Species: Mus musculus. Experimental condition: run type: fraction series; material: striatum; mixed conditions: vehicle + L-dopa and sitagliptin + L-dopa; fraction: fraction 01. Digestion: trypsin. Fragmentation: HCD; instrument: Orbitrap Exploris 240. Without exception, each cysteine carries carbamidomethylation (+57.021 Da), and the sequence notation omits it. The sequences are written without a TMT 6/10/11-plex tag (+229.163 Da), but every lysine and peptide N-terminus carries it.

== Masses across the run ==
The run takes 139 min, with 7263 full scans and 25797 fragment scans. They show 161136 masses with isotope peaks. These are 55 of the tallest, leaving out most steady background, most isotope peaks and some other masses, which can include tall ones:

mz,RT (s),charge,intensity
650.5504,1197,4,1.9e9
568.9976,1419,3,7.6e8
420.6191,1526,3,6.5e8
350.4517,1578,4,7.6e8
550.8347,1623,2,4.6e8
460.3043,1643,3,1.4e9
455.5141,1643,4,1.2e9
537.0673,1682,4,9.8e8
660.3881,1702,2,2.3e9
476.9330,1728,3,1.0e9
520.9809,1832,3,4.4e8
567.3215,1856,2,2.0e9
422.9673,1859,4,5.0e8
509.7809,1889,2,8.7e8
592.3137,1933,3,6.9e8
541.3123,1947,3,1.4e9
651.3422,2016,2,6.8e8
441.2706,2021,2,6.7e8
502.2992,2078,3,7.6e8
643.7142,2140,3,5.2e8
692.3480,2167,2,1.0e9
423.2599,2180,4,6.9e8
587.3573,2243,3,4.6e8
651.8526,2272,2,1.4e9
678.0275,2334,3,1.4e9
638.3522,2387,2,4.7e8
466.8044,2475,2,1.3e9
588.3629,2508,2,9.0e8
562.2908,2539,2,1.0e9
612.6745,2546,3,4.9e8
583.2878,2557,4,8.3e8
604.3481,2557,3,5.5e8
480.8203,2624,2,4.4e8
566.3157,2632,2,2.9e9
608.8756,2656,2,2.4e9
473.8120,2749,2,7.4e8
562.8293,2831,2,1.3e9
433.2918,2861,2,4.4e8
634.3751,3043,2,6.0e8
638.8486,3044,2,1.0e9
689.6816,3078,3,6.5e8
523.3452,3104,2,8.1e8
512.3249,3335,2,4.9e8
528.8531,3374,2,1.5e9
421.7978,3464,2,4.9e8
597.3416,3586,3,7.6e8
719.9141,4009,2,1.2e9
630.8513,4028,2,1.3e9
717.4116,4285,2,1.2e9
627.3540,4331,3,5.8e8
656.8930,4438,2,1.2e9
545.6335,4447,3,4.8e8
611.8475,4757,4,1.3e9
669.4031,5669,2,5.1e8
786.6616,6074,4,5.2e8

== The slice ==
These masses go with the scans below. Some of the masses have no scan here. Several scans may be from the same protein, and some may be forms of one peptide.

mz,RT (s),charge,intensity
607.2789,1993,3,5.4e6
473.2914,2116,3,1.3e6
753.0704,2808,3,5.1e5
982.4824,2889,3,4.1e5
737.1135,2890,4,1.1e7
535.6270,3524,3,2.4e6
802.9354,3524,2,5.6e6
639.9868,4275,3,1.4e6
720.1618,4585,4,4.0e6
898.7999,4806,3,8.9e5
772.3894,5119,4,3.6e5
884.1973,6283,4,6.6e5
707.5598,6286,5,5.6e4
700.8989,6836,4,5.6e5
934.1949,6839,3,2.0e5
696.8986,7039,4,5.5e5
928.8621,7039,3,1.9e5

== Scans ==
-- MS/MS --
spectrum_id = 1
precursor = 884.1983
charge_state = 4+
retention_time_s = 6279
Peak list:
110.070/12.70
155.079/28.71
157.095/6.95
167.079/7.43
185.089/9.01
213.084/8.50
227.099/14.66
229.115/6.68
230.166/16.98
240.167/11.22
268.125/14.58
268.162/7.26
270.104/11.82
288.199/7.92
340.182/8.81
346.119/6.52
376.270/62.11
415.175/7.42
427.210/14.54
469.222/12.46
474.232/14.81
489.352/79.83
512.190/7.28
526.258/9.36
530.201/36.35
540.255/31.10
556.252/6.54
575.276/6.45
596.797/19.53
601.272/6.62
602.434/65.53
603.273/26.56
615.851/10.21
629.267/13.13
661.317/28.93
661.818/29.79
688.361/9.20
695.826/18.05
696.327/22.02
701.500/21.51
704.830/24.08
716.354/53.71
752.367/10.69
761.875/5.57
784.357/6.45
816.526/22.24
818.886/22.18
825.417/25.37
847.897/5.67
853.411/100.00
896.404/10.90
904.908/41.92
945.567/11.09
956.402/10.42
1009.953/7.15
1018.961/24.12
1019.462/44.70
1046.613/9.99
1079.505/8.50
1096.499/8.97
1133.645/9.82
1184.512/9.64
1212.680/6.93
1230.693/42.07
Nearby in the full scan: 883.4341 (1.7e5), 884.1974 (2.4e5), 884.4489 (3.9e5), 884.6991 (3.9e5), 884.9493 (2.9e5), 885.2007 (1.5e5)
Ions assigned: 110.070 immonium H; 155.079 int(PG); 157.095 int(PS-CO); 167.079 int(PS-H2O); 185.089 int(PS); 213.084 int(DP); 227.099 int(PE); 229.115 int(LD); 230.166 cleaved tag; 268.162 int(PGL); 270.104 int(DPG); 340.182 int(PEL); 346.119 int(TED); 376.270 y1+; 415.175 int(PSTE); 427.210 b5++; 469.222 int(PELE); 474.232 b2+; 489.352 y2+; 530.201 int(PSTED); 540.255 b7++; 556.252 int(PELES); 575.276 a3+; 596.797 b8++; 602.434 y3+; 603.273 b3+; 615.851 y9++; 629.267 int(PSTEDV); 661.317 b9++; 661.818 b9++ iso1; 688.361 a4+; 695.826 b10-H2O++; 696.327 b10-H2O++ iso1; 701.500 y4+; 704.830 b10++; 716.354 b4+; 752.367 b11-H2O++; 816.526 y5+; 818.886 b12++; 825.417 a5+; 853.411 b5+; 904.908 b14++; 945.567 y6+; 1009.953 b16-H2O++; 1018.961 b16++; 1019.462 b16++ iso1; 1046.613 y7+; 1079.505 b7+; 1133.645 y8+; 1212.680 y9-H2O+; 1230.693 y9+
Ranked matches:
  EDELHPELESLDGDLDPGLPSTEDVILK | firm

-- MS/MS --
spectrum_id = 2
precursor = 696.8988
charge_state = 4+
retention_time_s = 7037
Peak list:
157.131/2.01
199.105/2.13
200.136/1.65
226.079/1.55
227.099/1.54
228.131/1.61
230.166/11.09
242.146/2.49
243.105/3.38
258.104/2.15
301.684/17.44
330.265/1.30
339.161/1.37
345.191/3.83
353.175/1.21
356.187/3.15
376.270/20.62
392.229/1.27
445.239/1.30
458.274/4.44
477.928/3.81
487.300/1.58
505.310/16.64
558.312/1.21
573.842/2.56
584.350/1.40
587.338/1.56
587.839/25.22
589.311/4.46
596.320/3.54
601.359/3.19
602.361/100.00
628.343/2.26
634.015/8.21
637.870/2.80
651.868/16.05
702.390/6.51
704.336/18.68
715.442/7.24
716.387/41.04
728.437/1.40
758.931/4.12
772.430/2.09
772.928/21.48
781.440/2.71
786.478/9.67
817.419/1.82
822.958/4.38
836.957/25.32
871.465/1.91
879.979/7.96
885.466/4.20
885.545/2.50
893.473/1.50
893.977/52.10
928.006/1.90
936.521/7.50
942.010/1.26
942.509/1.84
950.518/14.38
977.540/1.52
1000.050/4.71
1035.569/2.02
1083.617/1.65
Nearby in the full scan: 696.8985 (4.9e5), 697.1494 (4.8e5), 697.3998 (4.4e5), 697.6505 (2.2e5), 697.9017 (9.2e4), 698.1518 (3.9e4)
Ions assigned: 199.105 int(PE-CO); 200.136 int(NL-CO); 227.099 int(PE); 228.131 int(NL); 230.166 cleaved tag; 242.146 int(LQ); 243.105 int(QN); 258.104 int(QE); 301.684 y3++; 345.191 b1+; 356.187 int(LQN); 376.270 y1+; 458.274 b2+; 487.300 y2-H2O+; 505.310 y2+; 584.350 y3-H2O+; 587.839 b6++; 589.311 b3+; 602.361 y3+; 651.868 b7++; 704.336 b4+; 715.442 y4+; 716.387 b8++; 728.437 int(LKQE); 772.928 b9++; 786.478 y5+; 817.419 b5+; 836.957 b10++; 885.466 b11-NH3++; 885.545 y6+; 893.977 b11++; 942.010 b12-NH3++; 942.509 b12-NH3++ iso1; 950.518 b12++; 1000.050 b13++; 1035.569 b14++
Ranked matches:
  DIMDLKQELQNLVAIPEK | firm

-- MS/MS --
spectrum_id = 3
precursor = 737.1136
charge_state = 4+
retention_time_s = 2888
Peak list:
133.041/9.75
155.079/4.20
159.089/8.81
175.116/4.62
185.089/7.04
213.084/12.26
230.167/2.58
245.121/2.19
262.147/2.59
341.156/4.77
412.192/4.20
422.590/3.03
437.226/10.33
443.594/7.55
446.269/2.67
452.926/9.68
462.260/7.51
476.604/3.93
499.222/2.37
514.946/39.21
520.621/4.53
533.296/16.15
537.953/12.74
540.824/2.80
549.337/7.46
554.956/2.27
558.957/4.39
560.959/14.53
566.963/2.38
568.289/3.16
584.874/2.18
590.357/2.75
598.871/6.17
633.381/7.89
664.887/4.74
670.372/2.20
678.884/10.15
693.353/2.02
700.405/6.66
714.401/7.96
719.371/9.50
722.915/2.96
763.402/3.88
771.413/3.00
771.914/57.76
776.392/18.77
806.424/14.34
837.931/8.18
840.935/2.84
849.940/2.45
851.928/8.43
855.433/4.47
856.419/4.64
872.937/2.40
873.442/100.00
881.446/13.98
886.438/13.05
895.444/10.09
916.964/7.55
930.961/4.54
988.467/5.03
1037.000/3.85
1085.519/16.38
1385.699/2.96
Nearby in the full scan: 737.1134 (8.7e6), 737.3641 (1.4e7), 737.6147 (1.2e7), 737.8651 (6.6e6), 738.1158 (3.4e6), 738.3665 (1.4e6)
Ions assigned: 133.041 immonium C(cam); 155.079 int(GP); 159.089 immonium W; 175.116 y1+; 185.089 int(PD-CO); 213.084 int(PD); 230.167 cleaved tag; 245.121 y2-NH3+; 262.147 y2+; 341.156 int(PGW); 412.192 int(PGWA); 437.226 y8++; 452.926 b8+++; 462.260 y4+; 476.604 b9+++; 499.222 int(PGWAS); 514.946 b10+++; 533.296 y5+; 540.824 b6-NH3++; 549.337 b6++; 568.289 b11+++; 590.357 b7-NH3++; 598.871 b7++; 670.372 b8-NH3++; 678.884 b8++; 714.401 b9++; 719.371 y6+; 763.402 b10-NH3++; 771.914 b10++; 776.392 y7+; 851.928 b11++; 855.433 y8-H2O+; 856.419 y8-NH3+; 873.442 y8+; 886.438 b12-H2O++; 895.444 b12++; 930.961 b13++; 988.467 y9+; 1037.000 b15++; 1085.519 y10+
Ranked matches:
  KGPRAEVCADCSAPDPGWASISR | firm

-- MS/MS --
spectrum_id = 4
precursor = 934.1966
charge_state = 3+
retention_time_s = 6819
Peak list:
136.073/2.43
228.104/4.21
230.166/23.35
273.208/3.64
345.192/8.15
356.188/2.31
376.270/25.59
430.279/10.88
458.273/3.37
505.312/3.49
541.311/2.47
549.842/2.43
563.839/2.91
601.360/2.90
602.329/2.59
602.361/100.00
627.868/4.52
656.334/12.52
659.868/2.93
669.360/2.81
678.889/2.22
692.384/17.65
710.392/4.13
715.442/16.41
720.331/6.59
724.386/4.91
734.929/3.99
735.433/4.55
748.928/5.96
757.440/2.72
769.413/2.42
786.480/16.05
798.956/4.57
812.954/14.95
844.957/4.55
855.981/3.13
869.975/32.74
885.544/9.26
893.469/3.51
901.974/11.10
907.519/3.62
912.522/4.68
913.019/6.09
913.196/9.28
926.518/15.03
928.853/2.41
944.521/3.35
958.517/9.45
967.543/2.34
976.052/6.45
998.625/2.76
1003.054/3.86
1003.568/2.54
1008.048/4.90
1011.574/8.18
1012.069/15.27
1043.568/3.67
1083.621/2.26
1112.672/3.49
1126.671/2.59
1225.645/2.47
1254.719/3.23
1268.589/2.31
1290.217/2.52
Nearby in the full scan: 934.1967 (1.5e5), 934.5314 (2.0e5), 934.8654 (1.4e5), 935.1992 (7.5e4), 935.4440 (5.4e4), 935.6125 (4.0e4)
Against scan 2, the neutral mass is about 16.00 Da heavier. Shared peaks include scan 2's b1+, b2+, y1+, y2+, y3+, y4+, y5+ and y6+. Shifted by that mass, divided by the ion's charge: that scan's b4+ to 720.331, b7++ to 659.868, b8++ to 724.386, b10++ to 844.957, b11++ to 901.974.
Ions assigned: 230.166 cleaved tag; 345.192 b1+; 356.188 int(LQN); 376.270 y1+; 430.279 a2+; 458.273 b2+; 505.312 y2+; 541.311 b3-CH4SO+; 602.361 y3+; 656.334 b4-CH4SO+; 659.868 b7++; 715.442 y4+; 720.331 b4+; 724.386 b8++; 769.413 b5-CH4SO+; 786.480 y5+; 844.957 b10++; 885.544 y6+; 893.469 b11-NH3++; 901.974 b11++; 958.517 b12++; 998.625 y7+; 1008.048 b13++; 1043.568 b14++; 1112.672 y8+; 1126.671 b6-CH4SO+; 1254.719 b7-CH4SO+
Ranked matches:
  DIM[Oxidation]DLKQELQNLVAIPEK | firm

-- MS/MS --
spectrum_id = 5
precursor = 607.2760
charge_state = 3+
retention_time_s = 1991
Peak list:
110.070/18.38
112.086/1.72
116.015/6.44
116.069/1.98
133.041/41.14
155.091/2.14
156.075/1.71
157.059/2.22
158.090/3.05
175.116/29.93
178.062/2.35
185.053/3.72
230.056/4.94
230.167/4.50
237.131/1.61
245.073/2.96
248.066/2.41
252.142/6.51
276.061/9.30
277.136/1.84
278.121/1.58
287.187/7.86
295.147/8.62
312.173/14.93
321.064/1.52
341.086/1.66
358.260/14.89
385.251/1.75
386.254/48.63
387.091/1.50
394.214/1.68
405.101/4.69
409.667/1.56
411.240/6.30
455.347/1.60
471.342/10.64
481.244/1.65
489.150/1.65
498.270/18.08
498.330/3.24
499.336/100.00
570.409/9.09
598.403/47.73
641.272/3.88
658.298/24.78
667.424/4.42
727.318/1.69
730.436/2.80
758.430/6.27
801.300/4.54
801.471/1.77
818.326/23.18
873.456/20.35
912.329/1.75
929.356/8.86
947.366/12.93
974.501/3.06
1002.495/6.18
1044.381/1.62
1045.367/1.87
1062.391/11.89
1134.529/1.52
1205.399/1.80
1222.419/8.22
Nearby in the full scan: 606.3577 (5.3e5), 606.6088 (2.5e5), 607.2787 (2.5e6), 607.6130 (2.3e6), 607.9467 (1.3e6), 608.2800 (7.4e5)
Ions assigned: 110.070 immonium H; 112.086 immonium R-NH3; 133.041 immonium C(cam); 158.090 y1-NH3+; 175.116 y1+; 230.056 int(CS-H2O); 230.167 cleaved tag; 237.131 int(VH); 245.073 int(DE); 248.066 int(CS); 276.061 int(CD); 287.187 b1+; 295.147 y2-NH3+; 312.173 y2+; 321.064 int(CC); 358.260 a2+; 386.254 b2+; 387.091 int(CDE-H2O); 394.214 y3-NH3+; 405.101 int(CDE); 409.667 y6++; 411.240 y3+; 471.342 a3+; 481.244 y4-NH3+; 498.270 y4+; 499.336 b3+; 570.409 a4+; 598.403 b4+; 641.272 y5-NH3+; 658.298 y5+; 730.436 a5+; 758.430 b5+; 801.300 y6-NH3+; 818.326 y6+; 873.456 b6+; 929.356 y7-H2O+; 947.366 y7+; 974.501 a7+; 1002.495 b7+; 1044.381 y8-H2O+; 1045.367 y8-NH3+; 1062.391 y8+; 1205.399 y9-NH3+; 1222.419 y9+
Ranked matches:
  GVLVCDECCSVHR | firm

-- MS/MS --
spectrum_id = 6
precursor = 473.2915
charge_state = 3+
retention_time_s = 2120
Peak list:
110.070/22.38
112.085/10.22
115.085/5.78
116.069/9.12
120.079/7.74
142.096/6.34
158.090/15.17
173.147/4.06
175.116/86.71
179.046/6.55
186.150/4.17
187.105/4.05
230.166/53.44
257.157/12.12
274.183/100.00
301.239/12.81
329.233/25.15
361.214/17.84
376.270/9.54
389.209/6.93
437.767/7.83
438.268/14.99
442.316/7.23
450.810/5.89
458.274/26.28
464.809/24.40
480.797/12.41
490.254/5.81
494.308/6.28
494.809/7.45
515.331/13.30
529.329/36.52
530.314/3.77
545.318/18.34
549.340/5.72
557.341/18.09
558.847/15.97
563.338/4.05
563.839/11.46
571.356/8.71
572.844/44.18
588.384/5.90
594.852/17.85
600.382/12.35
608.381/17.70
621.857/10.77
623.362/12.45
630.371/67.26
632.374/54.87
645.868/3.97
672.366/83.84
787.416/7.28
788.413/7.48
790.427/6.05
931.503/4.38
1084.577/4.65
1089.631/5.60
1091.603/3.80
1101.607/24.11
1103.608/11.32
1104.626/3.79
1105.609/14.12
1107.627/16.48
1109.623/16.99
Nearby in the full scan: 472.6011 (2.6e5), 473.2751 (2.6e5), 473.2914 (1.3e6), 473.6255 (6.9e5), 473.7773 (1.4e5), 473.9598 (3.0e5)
Ions assigned: 112.085 immonium R-NH3; 158.090 y1-NH3+; 175.116 y1+; 187.105 int(SV); 230.166 cleaved tag; 257.157 y2-NH3+; 274.183 y2+; 301.239 a1+; 329.233 b1+; 361.214 y3+; 458.274 b2+; 464.809 b4++; 480.797 y6++; 490.254 y4+; 529.329 b5++; 545.318 y7++; 563.839 b6-H2O++; 571.356 b3+; 572.844 b6++; 600.382 int(EIK); 1089.631 y7+
Ranked matches:
  VEIKESVR | firm

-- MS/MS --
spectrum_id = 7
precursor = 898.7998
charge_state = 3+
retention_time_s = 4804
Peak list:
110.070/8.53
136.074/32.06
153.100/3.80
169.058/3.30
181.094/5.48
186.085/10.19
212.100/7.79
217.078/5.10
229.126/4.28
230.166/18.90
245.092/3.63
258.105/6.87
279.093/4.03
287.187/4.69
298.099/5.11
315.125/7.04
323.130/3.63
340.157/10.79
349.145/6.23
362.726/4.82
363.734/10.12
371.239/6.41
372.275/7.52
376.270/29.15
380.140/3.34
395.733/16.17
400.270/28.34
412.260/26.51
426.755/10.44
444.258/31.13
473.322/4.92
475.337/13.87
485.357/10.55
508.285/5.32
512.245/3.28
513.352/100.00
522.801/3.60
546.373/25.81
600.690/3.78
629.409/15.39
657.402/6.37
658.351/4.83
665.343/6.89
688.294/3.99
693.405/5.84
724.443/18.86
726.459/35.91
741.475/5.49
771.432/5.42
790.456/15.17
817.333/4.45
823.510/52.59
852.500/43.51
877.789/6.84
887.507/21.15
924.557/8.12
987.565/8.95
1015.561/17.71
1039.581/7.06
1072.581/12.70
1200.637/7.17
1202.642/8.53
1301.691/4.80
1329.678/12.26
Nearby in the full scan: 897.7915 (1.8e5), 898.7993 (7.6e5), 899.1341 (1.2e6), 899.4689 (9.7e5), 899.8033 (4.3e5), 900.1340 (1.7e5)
Ions assigned: 136.074 immonium Y; 186.085 int(GQ); 212.100 int(PN); 217.078 int(DT); 230.166 cleaved tag; 245.092 int(PM[Oxidation]); 258.105 int(QE); 279.093 int(YD); 287.187 b1+; 315.125 int(GQE); 340.157 int(PNQ); 349.145 int(QYG); 363.734 y5-CH4SO++; 372.275 a2+; 376.270 y1+; 380.140 int(YDT); 395.733 y5++; 400.270 b2+; 412.260 y6-CH4SO++; 444.258 y6++; 475.337 y2+; 485.357 a3+; 512.245 int(PPM[Oxidation]AV); 513.352 b3+; 546.373 y3+; 629.409 y4-CH4SO+; 688.294 int(PNQYGQ); 693.405 y4+; 724.443 b5+; 726.459 y5-CH4SO+; 790.456 y5+; 823.510 y6-CH4SO+; 852.500 b6+; 887.507 y6+; 924.557 y7-CH4SO+; 987.565 a7+; 1015.561 b7+; 1039.581 y8-CH4SO+; 1072.581 b8+; 1200.637 b9+; 1202.642 y9-CH4SO+; 1301.691 a10+; 1329.678 b10+
Ranked matches:
  GLLPNQYGQEVYDTPPM[Oxidation]AVK | firm

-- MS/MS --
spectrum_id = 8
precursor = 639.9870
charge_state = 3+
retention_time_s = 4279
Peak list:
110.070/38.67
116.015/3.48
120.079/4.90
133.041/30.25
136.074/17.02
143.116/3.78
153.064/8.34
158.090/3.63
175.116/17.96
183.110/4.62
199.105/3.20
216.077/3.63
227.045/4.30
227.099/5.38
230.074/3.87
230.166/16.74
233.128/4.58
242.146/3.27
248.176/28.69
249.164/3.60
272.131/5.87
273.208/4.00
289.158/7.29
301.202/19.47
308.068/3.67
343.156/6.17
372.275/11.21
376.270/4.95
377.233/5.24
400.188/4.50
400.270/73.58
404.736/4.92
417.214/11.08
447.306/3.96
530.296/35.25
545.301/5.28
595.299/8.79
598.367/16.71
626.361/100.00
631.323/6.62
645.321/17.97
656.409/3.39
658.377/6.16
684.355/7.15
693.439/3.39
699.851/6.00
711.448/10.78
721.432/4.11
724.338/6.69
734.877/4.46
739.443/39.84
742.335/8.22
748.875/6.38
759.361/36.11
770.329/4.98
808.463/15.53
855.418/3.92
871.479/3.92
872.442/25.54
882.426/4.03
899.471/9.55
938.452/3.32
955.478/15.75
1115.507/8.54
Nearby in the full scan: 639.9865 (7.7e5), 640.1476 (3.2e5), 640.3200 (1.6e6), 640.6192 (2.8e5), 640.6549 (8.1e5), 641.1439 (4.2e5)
Ions assigned: 133.041 immonium C(cam); 158.090 y1-NH3+; 175.116 y1+; 199.105 int(PE-CO); 227.099 int(PE); 230.074 int(ND); 230.166 cleaved tag; 242.146 int(LQ); 272.131 y2-NH3+; 273.208 a1+; 289.158 y2+; 301.202 b1+; 308.068 int(CM[Oxidation]); 343.156 int(LND); 372.275 a2+; 400.188 y3-NH3+; 400.270 b2+; 417.214 y3+; 530.296 y4+; 598.367 a4+; 626.361 b4+; 645.321 y5+; 711.448 a5+; 721.432 b5-H2O+; 739.443 b5+; 742.335 y6-NH3+; 759.361 y6+; 855.418 y7-NH3+; 871.479 a6+; 872.442 y7+; 899.471 b6+; 955.478 y8-CH4SO+; 1115.507 y9-CH4SO+
Ranked matches:
  AVPELCM[Oxidation]LNDLQNR | firm

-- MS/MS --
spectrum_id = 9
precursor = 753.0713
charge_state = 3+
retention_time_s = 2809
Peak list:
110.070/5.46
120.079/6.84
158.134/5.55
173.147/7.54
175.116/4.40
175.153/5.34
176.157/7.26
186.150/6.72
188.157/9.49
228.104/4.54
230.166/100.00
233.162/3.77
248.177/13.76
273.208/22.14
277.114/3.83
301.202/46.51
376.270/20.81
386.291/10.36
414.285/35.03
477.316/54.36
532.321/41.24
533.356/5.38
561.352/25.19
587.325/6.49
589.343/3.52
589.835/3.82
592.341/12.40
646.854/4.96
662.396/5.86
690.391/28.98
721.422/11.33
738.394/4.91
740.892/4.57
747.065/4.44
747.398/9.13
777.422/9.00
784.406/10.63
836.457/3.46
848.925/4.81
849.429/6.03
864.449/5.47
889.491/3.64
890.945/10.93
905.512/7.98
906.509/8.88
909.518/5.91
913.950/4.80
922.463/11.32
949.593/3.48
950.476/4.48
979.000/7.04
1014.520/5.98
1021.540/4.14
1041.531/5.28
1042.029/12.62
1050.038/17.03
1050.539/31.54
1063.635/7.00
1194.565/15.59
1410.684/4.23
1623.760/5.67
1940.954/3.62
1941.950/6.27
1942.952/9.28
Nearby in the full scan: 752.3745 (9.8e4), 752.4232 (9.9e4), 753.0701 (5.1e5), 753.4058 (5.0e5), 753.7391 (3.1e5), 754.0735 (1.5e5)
Ions assigned: 120.079 immonium F; 230.166 cleaved tag; 273.208 a1+; 277.114 int(FE); 301.202 b1+; 376.270 y1+; 386.291 a2+; 414.285 b2+; 477.316 y2+; 532.321 y5++; 533.356 a3+; 561.352 b3+; 587.325 int(N[Deamidated]NK); 589.835 y6++; 592.341 y3+; 646.854 y7++; 662.396 a4+; 690.391 b4+; 740.892 y9++; 747.065 prec-H2O+++; 747.398 prec-NH3+++; 777.422 b5+; 784.406 y10++; 836.457 a6+; 848.925 y11++; 849.429 y11++ iso1; 864.449 b6+; 890.945 b12++; 913.950 y12-NH3++; 922.463 y12++; 949.593 y4+; 979.000 y13++; 1063.635 y5+; 1194.565 b9+
Ranked matches:
  ALFESSTNN[Deamidated]NKDTK | good

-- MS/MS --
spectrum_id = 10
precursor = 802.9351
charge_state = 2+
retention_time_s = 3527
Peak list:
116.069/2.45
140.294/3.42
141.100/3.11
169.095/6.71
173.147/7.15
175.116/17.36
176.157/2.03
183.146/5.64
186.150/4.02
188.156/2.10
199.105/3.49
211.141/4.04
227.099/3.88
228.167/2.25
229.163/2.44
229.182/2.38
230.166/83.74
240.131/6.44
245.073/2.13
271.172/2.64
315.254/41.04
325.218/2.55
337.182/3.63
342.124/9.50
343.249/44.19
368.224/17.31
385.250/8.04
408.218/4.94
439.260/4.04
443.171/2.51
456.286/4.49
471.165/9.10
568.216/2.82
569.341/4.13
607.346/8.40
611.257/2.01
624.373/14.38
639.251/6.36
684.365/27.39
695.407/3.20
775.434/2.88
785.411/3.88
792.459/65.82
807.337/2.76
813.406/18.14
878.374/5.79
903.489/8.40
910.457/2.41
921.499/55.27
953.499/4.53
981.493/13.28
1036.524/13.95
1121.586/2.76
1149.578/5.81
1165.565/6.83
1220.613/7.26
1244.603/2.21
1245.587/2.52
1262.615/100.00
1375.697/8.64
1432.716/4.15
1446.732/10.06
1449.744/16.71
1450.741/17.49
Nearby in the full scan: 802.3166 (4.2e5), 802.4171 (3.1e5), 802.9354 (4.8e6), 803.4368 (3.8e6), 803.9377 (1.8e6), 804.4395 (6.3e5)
Ions assigned: 141.100 int(PA-CO); 169.095 int(PA); 175.116 y1+; 183.146 int(PL-CO); 199.105 int(PE-CO); 211.141 int(PL); 227.099 int(PE); 230.166 cleaved tag; 240.131 int(APA); 245.073 int(ED); 271.172 y2-NH3+; 315.254 a1+; 337.182 int(PAPA); 342.124 int(PED); 343.249 b1+; 368.224 y3-NH3+; 385.250 y3+; 408.218 int(PAPAA); 439.260 y4-NH3+; 456.286 y4+; 471.165 int(PEDE); 568.216 int(PEDEP); 569.341 b3+; 607.346 y6-NH3+; 624.373 y6+; 639.251 int(PEDEPA); 684.365 b4+; 695.407 y7+; 775.434 y8-NH3+; 785.411 a5+; 792.459 y8+; 813.406 b5+; 903.489 y9-H2O+; 910.457 b6+; 921.499 y9+; 953.499 a7+; 981.493 b7+; 1036.524 y10+; 1121.586 a9+; 1149.578 b9+; 1165.565 y11+; 1220.613 b10+; 1244.603 y12-H2O+; 1245.587 y12-NH3+; 1262.615 y12+
Ranked matches:
  LPEDEPAPAAPLR | firm

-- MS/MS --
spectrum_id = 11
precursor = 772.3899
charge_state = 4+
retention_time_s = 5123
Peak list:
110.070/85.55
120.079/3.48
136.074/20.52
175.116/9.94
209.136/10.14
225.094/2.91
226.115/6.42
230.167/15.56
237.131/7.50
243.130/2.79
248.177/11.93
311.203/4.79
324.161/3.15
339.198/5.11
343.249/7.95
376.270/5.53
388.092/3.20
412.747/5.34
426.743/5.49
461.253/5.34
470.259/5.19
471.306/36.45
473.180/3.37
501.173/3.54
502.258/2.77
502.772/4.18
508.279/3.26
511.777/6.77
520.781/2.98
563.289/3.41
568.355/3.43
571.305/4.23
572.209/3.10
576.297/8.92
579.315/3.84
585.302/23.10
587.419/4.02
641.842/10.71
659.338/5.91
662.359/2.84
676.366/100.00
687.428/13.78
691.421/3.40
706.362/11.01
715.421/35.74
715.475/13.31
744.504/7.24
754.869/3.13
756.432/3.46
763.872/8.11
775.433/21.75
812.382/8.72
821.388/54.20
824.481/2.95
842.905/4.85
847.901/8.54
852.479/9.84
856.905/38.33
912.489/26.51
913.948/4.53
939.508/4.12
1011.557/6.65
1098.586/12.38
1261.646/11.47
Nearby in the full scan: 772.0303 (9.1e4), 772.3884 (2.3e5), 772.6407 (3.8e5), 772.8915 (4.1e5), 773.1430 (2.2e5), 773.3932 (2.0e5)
Ions assigned: 110.070 immonium H; 120.079 immonium F; 136.074 immonium Y; 175.116 y1+; 209.136 int(VH-CO); 225.094 int(HS); 226.115 int(QP); 230.167 cleaved tag; 237.131 int(VH); 243.130 int(EL); 324.161 int(SVH); 339.198 int(PAGL); 343.249 b1+; 426.743 b5++; 461.253 b6-H2O++; 470.259 b6++; 471.306 b2+; 473.180 int(LEDD); 502.258 int(PAGLY); 508.279 y4+; 511.777 b7-H2O++; 520.781 b7++; 568.355 b3+; 576.297 b8-H2O++; 579.315 y5+; 585.302 b8++; 641.842 b9++; 659.338 y6-NH3+; 676.366 y6+; 687.428 a4+; 706.362 b10++; 715.421 b4+; 754.869 b11-H2O++; 763.872 b11++; 775.433 y7+; 812.382 b12-H2O++; 821.388 b12++; 824.481 a5+; 847.901 b13-H2O++; 852.479 b5+; 856.905 b13++; 912.489 y8+; 939.508 b6+; 1011.557 y9+; 1098.586 y10+; 1261.646 y11+
Ranked matches:
  LQPFHSTELEDDAIYSVHVPAGLYR | firm

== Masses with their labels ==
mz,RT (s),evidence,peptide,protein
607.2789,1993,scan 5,GVLVCDECCSVHR,Git1
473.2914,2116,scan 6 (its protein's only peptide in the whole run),VEIKESVR,Prpsap1 (rests on one peptide)
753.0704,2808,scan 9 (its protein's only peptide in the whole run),ALFESSTNN[Deamidated]NKDTK,Myo6 (rests on one peptide)
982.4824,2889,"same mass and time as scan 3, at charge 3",KGPRAEVCADCSAPDPGWASISR,Git1
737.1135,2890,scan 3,KGPRAEVCADCSAPDPGWASISR,Git1
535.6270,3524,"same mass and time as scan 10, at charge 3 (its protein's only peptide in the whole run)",LPEDEPAPAAPLR,Ggt7 (rests on one peptide)
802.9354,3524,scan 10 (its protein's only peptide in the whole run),LPEDEPAPAAPLR,Ggt7 (rests on one peptide)
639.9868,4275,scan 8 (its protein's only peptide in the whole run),AVPELCM[Oxidation]LNDLQNR,Ppp1r16a (rests on one peptide)
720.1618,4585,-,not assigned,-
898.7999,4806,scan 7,GLLPNQYGQEVYDTPPM[Oxidation]AVK,Bcar1
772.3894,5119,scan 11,LQPFHSTELEDDAIYSVHVPAGLYR,Git1
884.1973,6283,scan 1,EDELHPELESLDGDLDPGLPSTEDVILK,Git1
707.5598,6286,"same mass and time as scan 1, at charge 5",EDELHPELESLDGDLDPGLPSTEDVILK,Git1
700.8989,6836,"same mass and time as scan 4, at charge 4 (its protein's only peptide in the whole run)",DIM[Oxidation]DLKQELQNLVAIPEK,Bmerb1 (rests on one peptide)
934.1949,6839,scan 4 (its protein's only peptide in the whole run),DIM[Oxidation]DLKQELQNLVAIPEK,Bmerb1 (rests on one peptide)
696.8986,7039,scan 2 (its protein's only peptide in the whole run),DIMDLKQELQNLVAIPEK,Bmerb1 (rests on one peptide)
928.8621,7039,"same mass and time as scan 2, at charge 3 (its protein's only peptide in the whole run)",DIMDLKQELQNLVAIPEK,Bmerb1 (rests on one peptide)

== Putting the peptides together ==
- Scans 1, 3, 5 and 11: 4 peptides of ARF GTPase-activating protein GIT1 (Git1, Q68FF6). These scans cover residues 4-39, 540-564 and 630-657 of its 770 residues.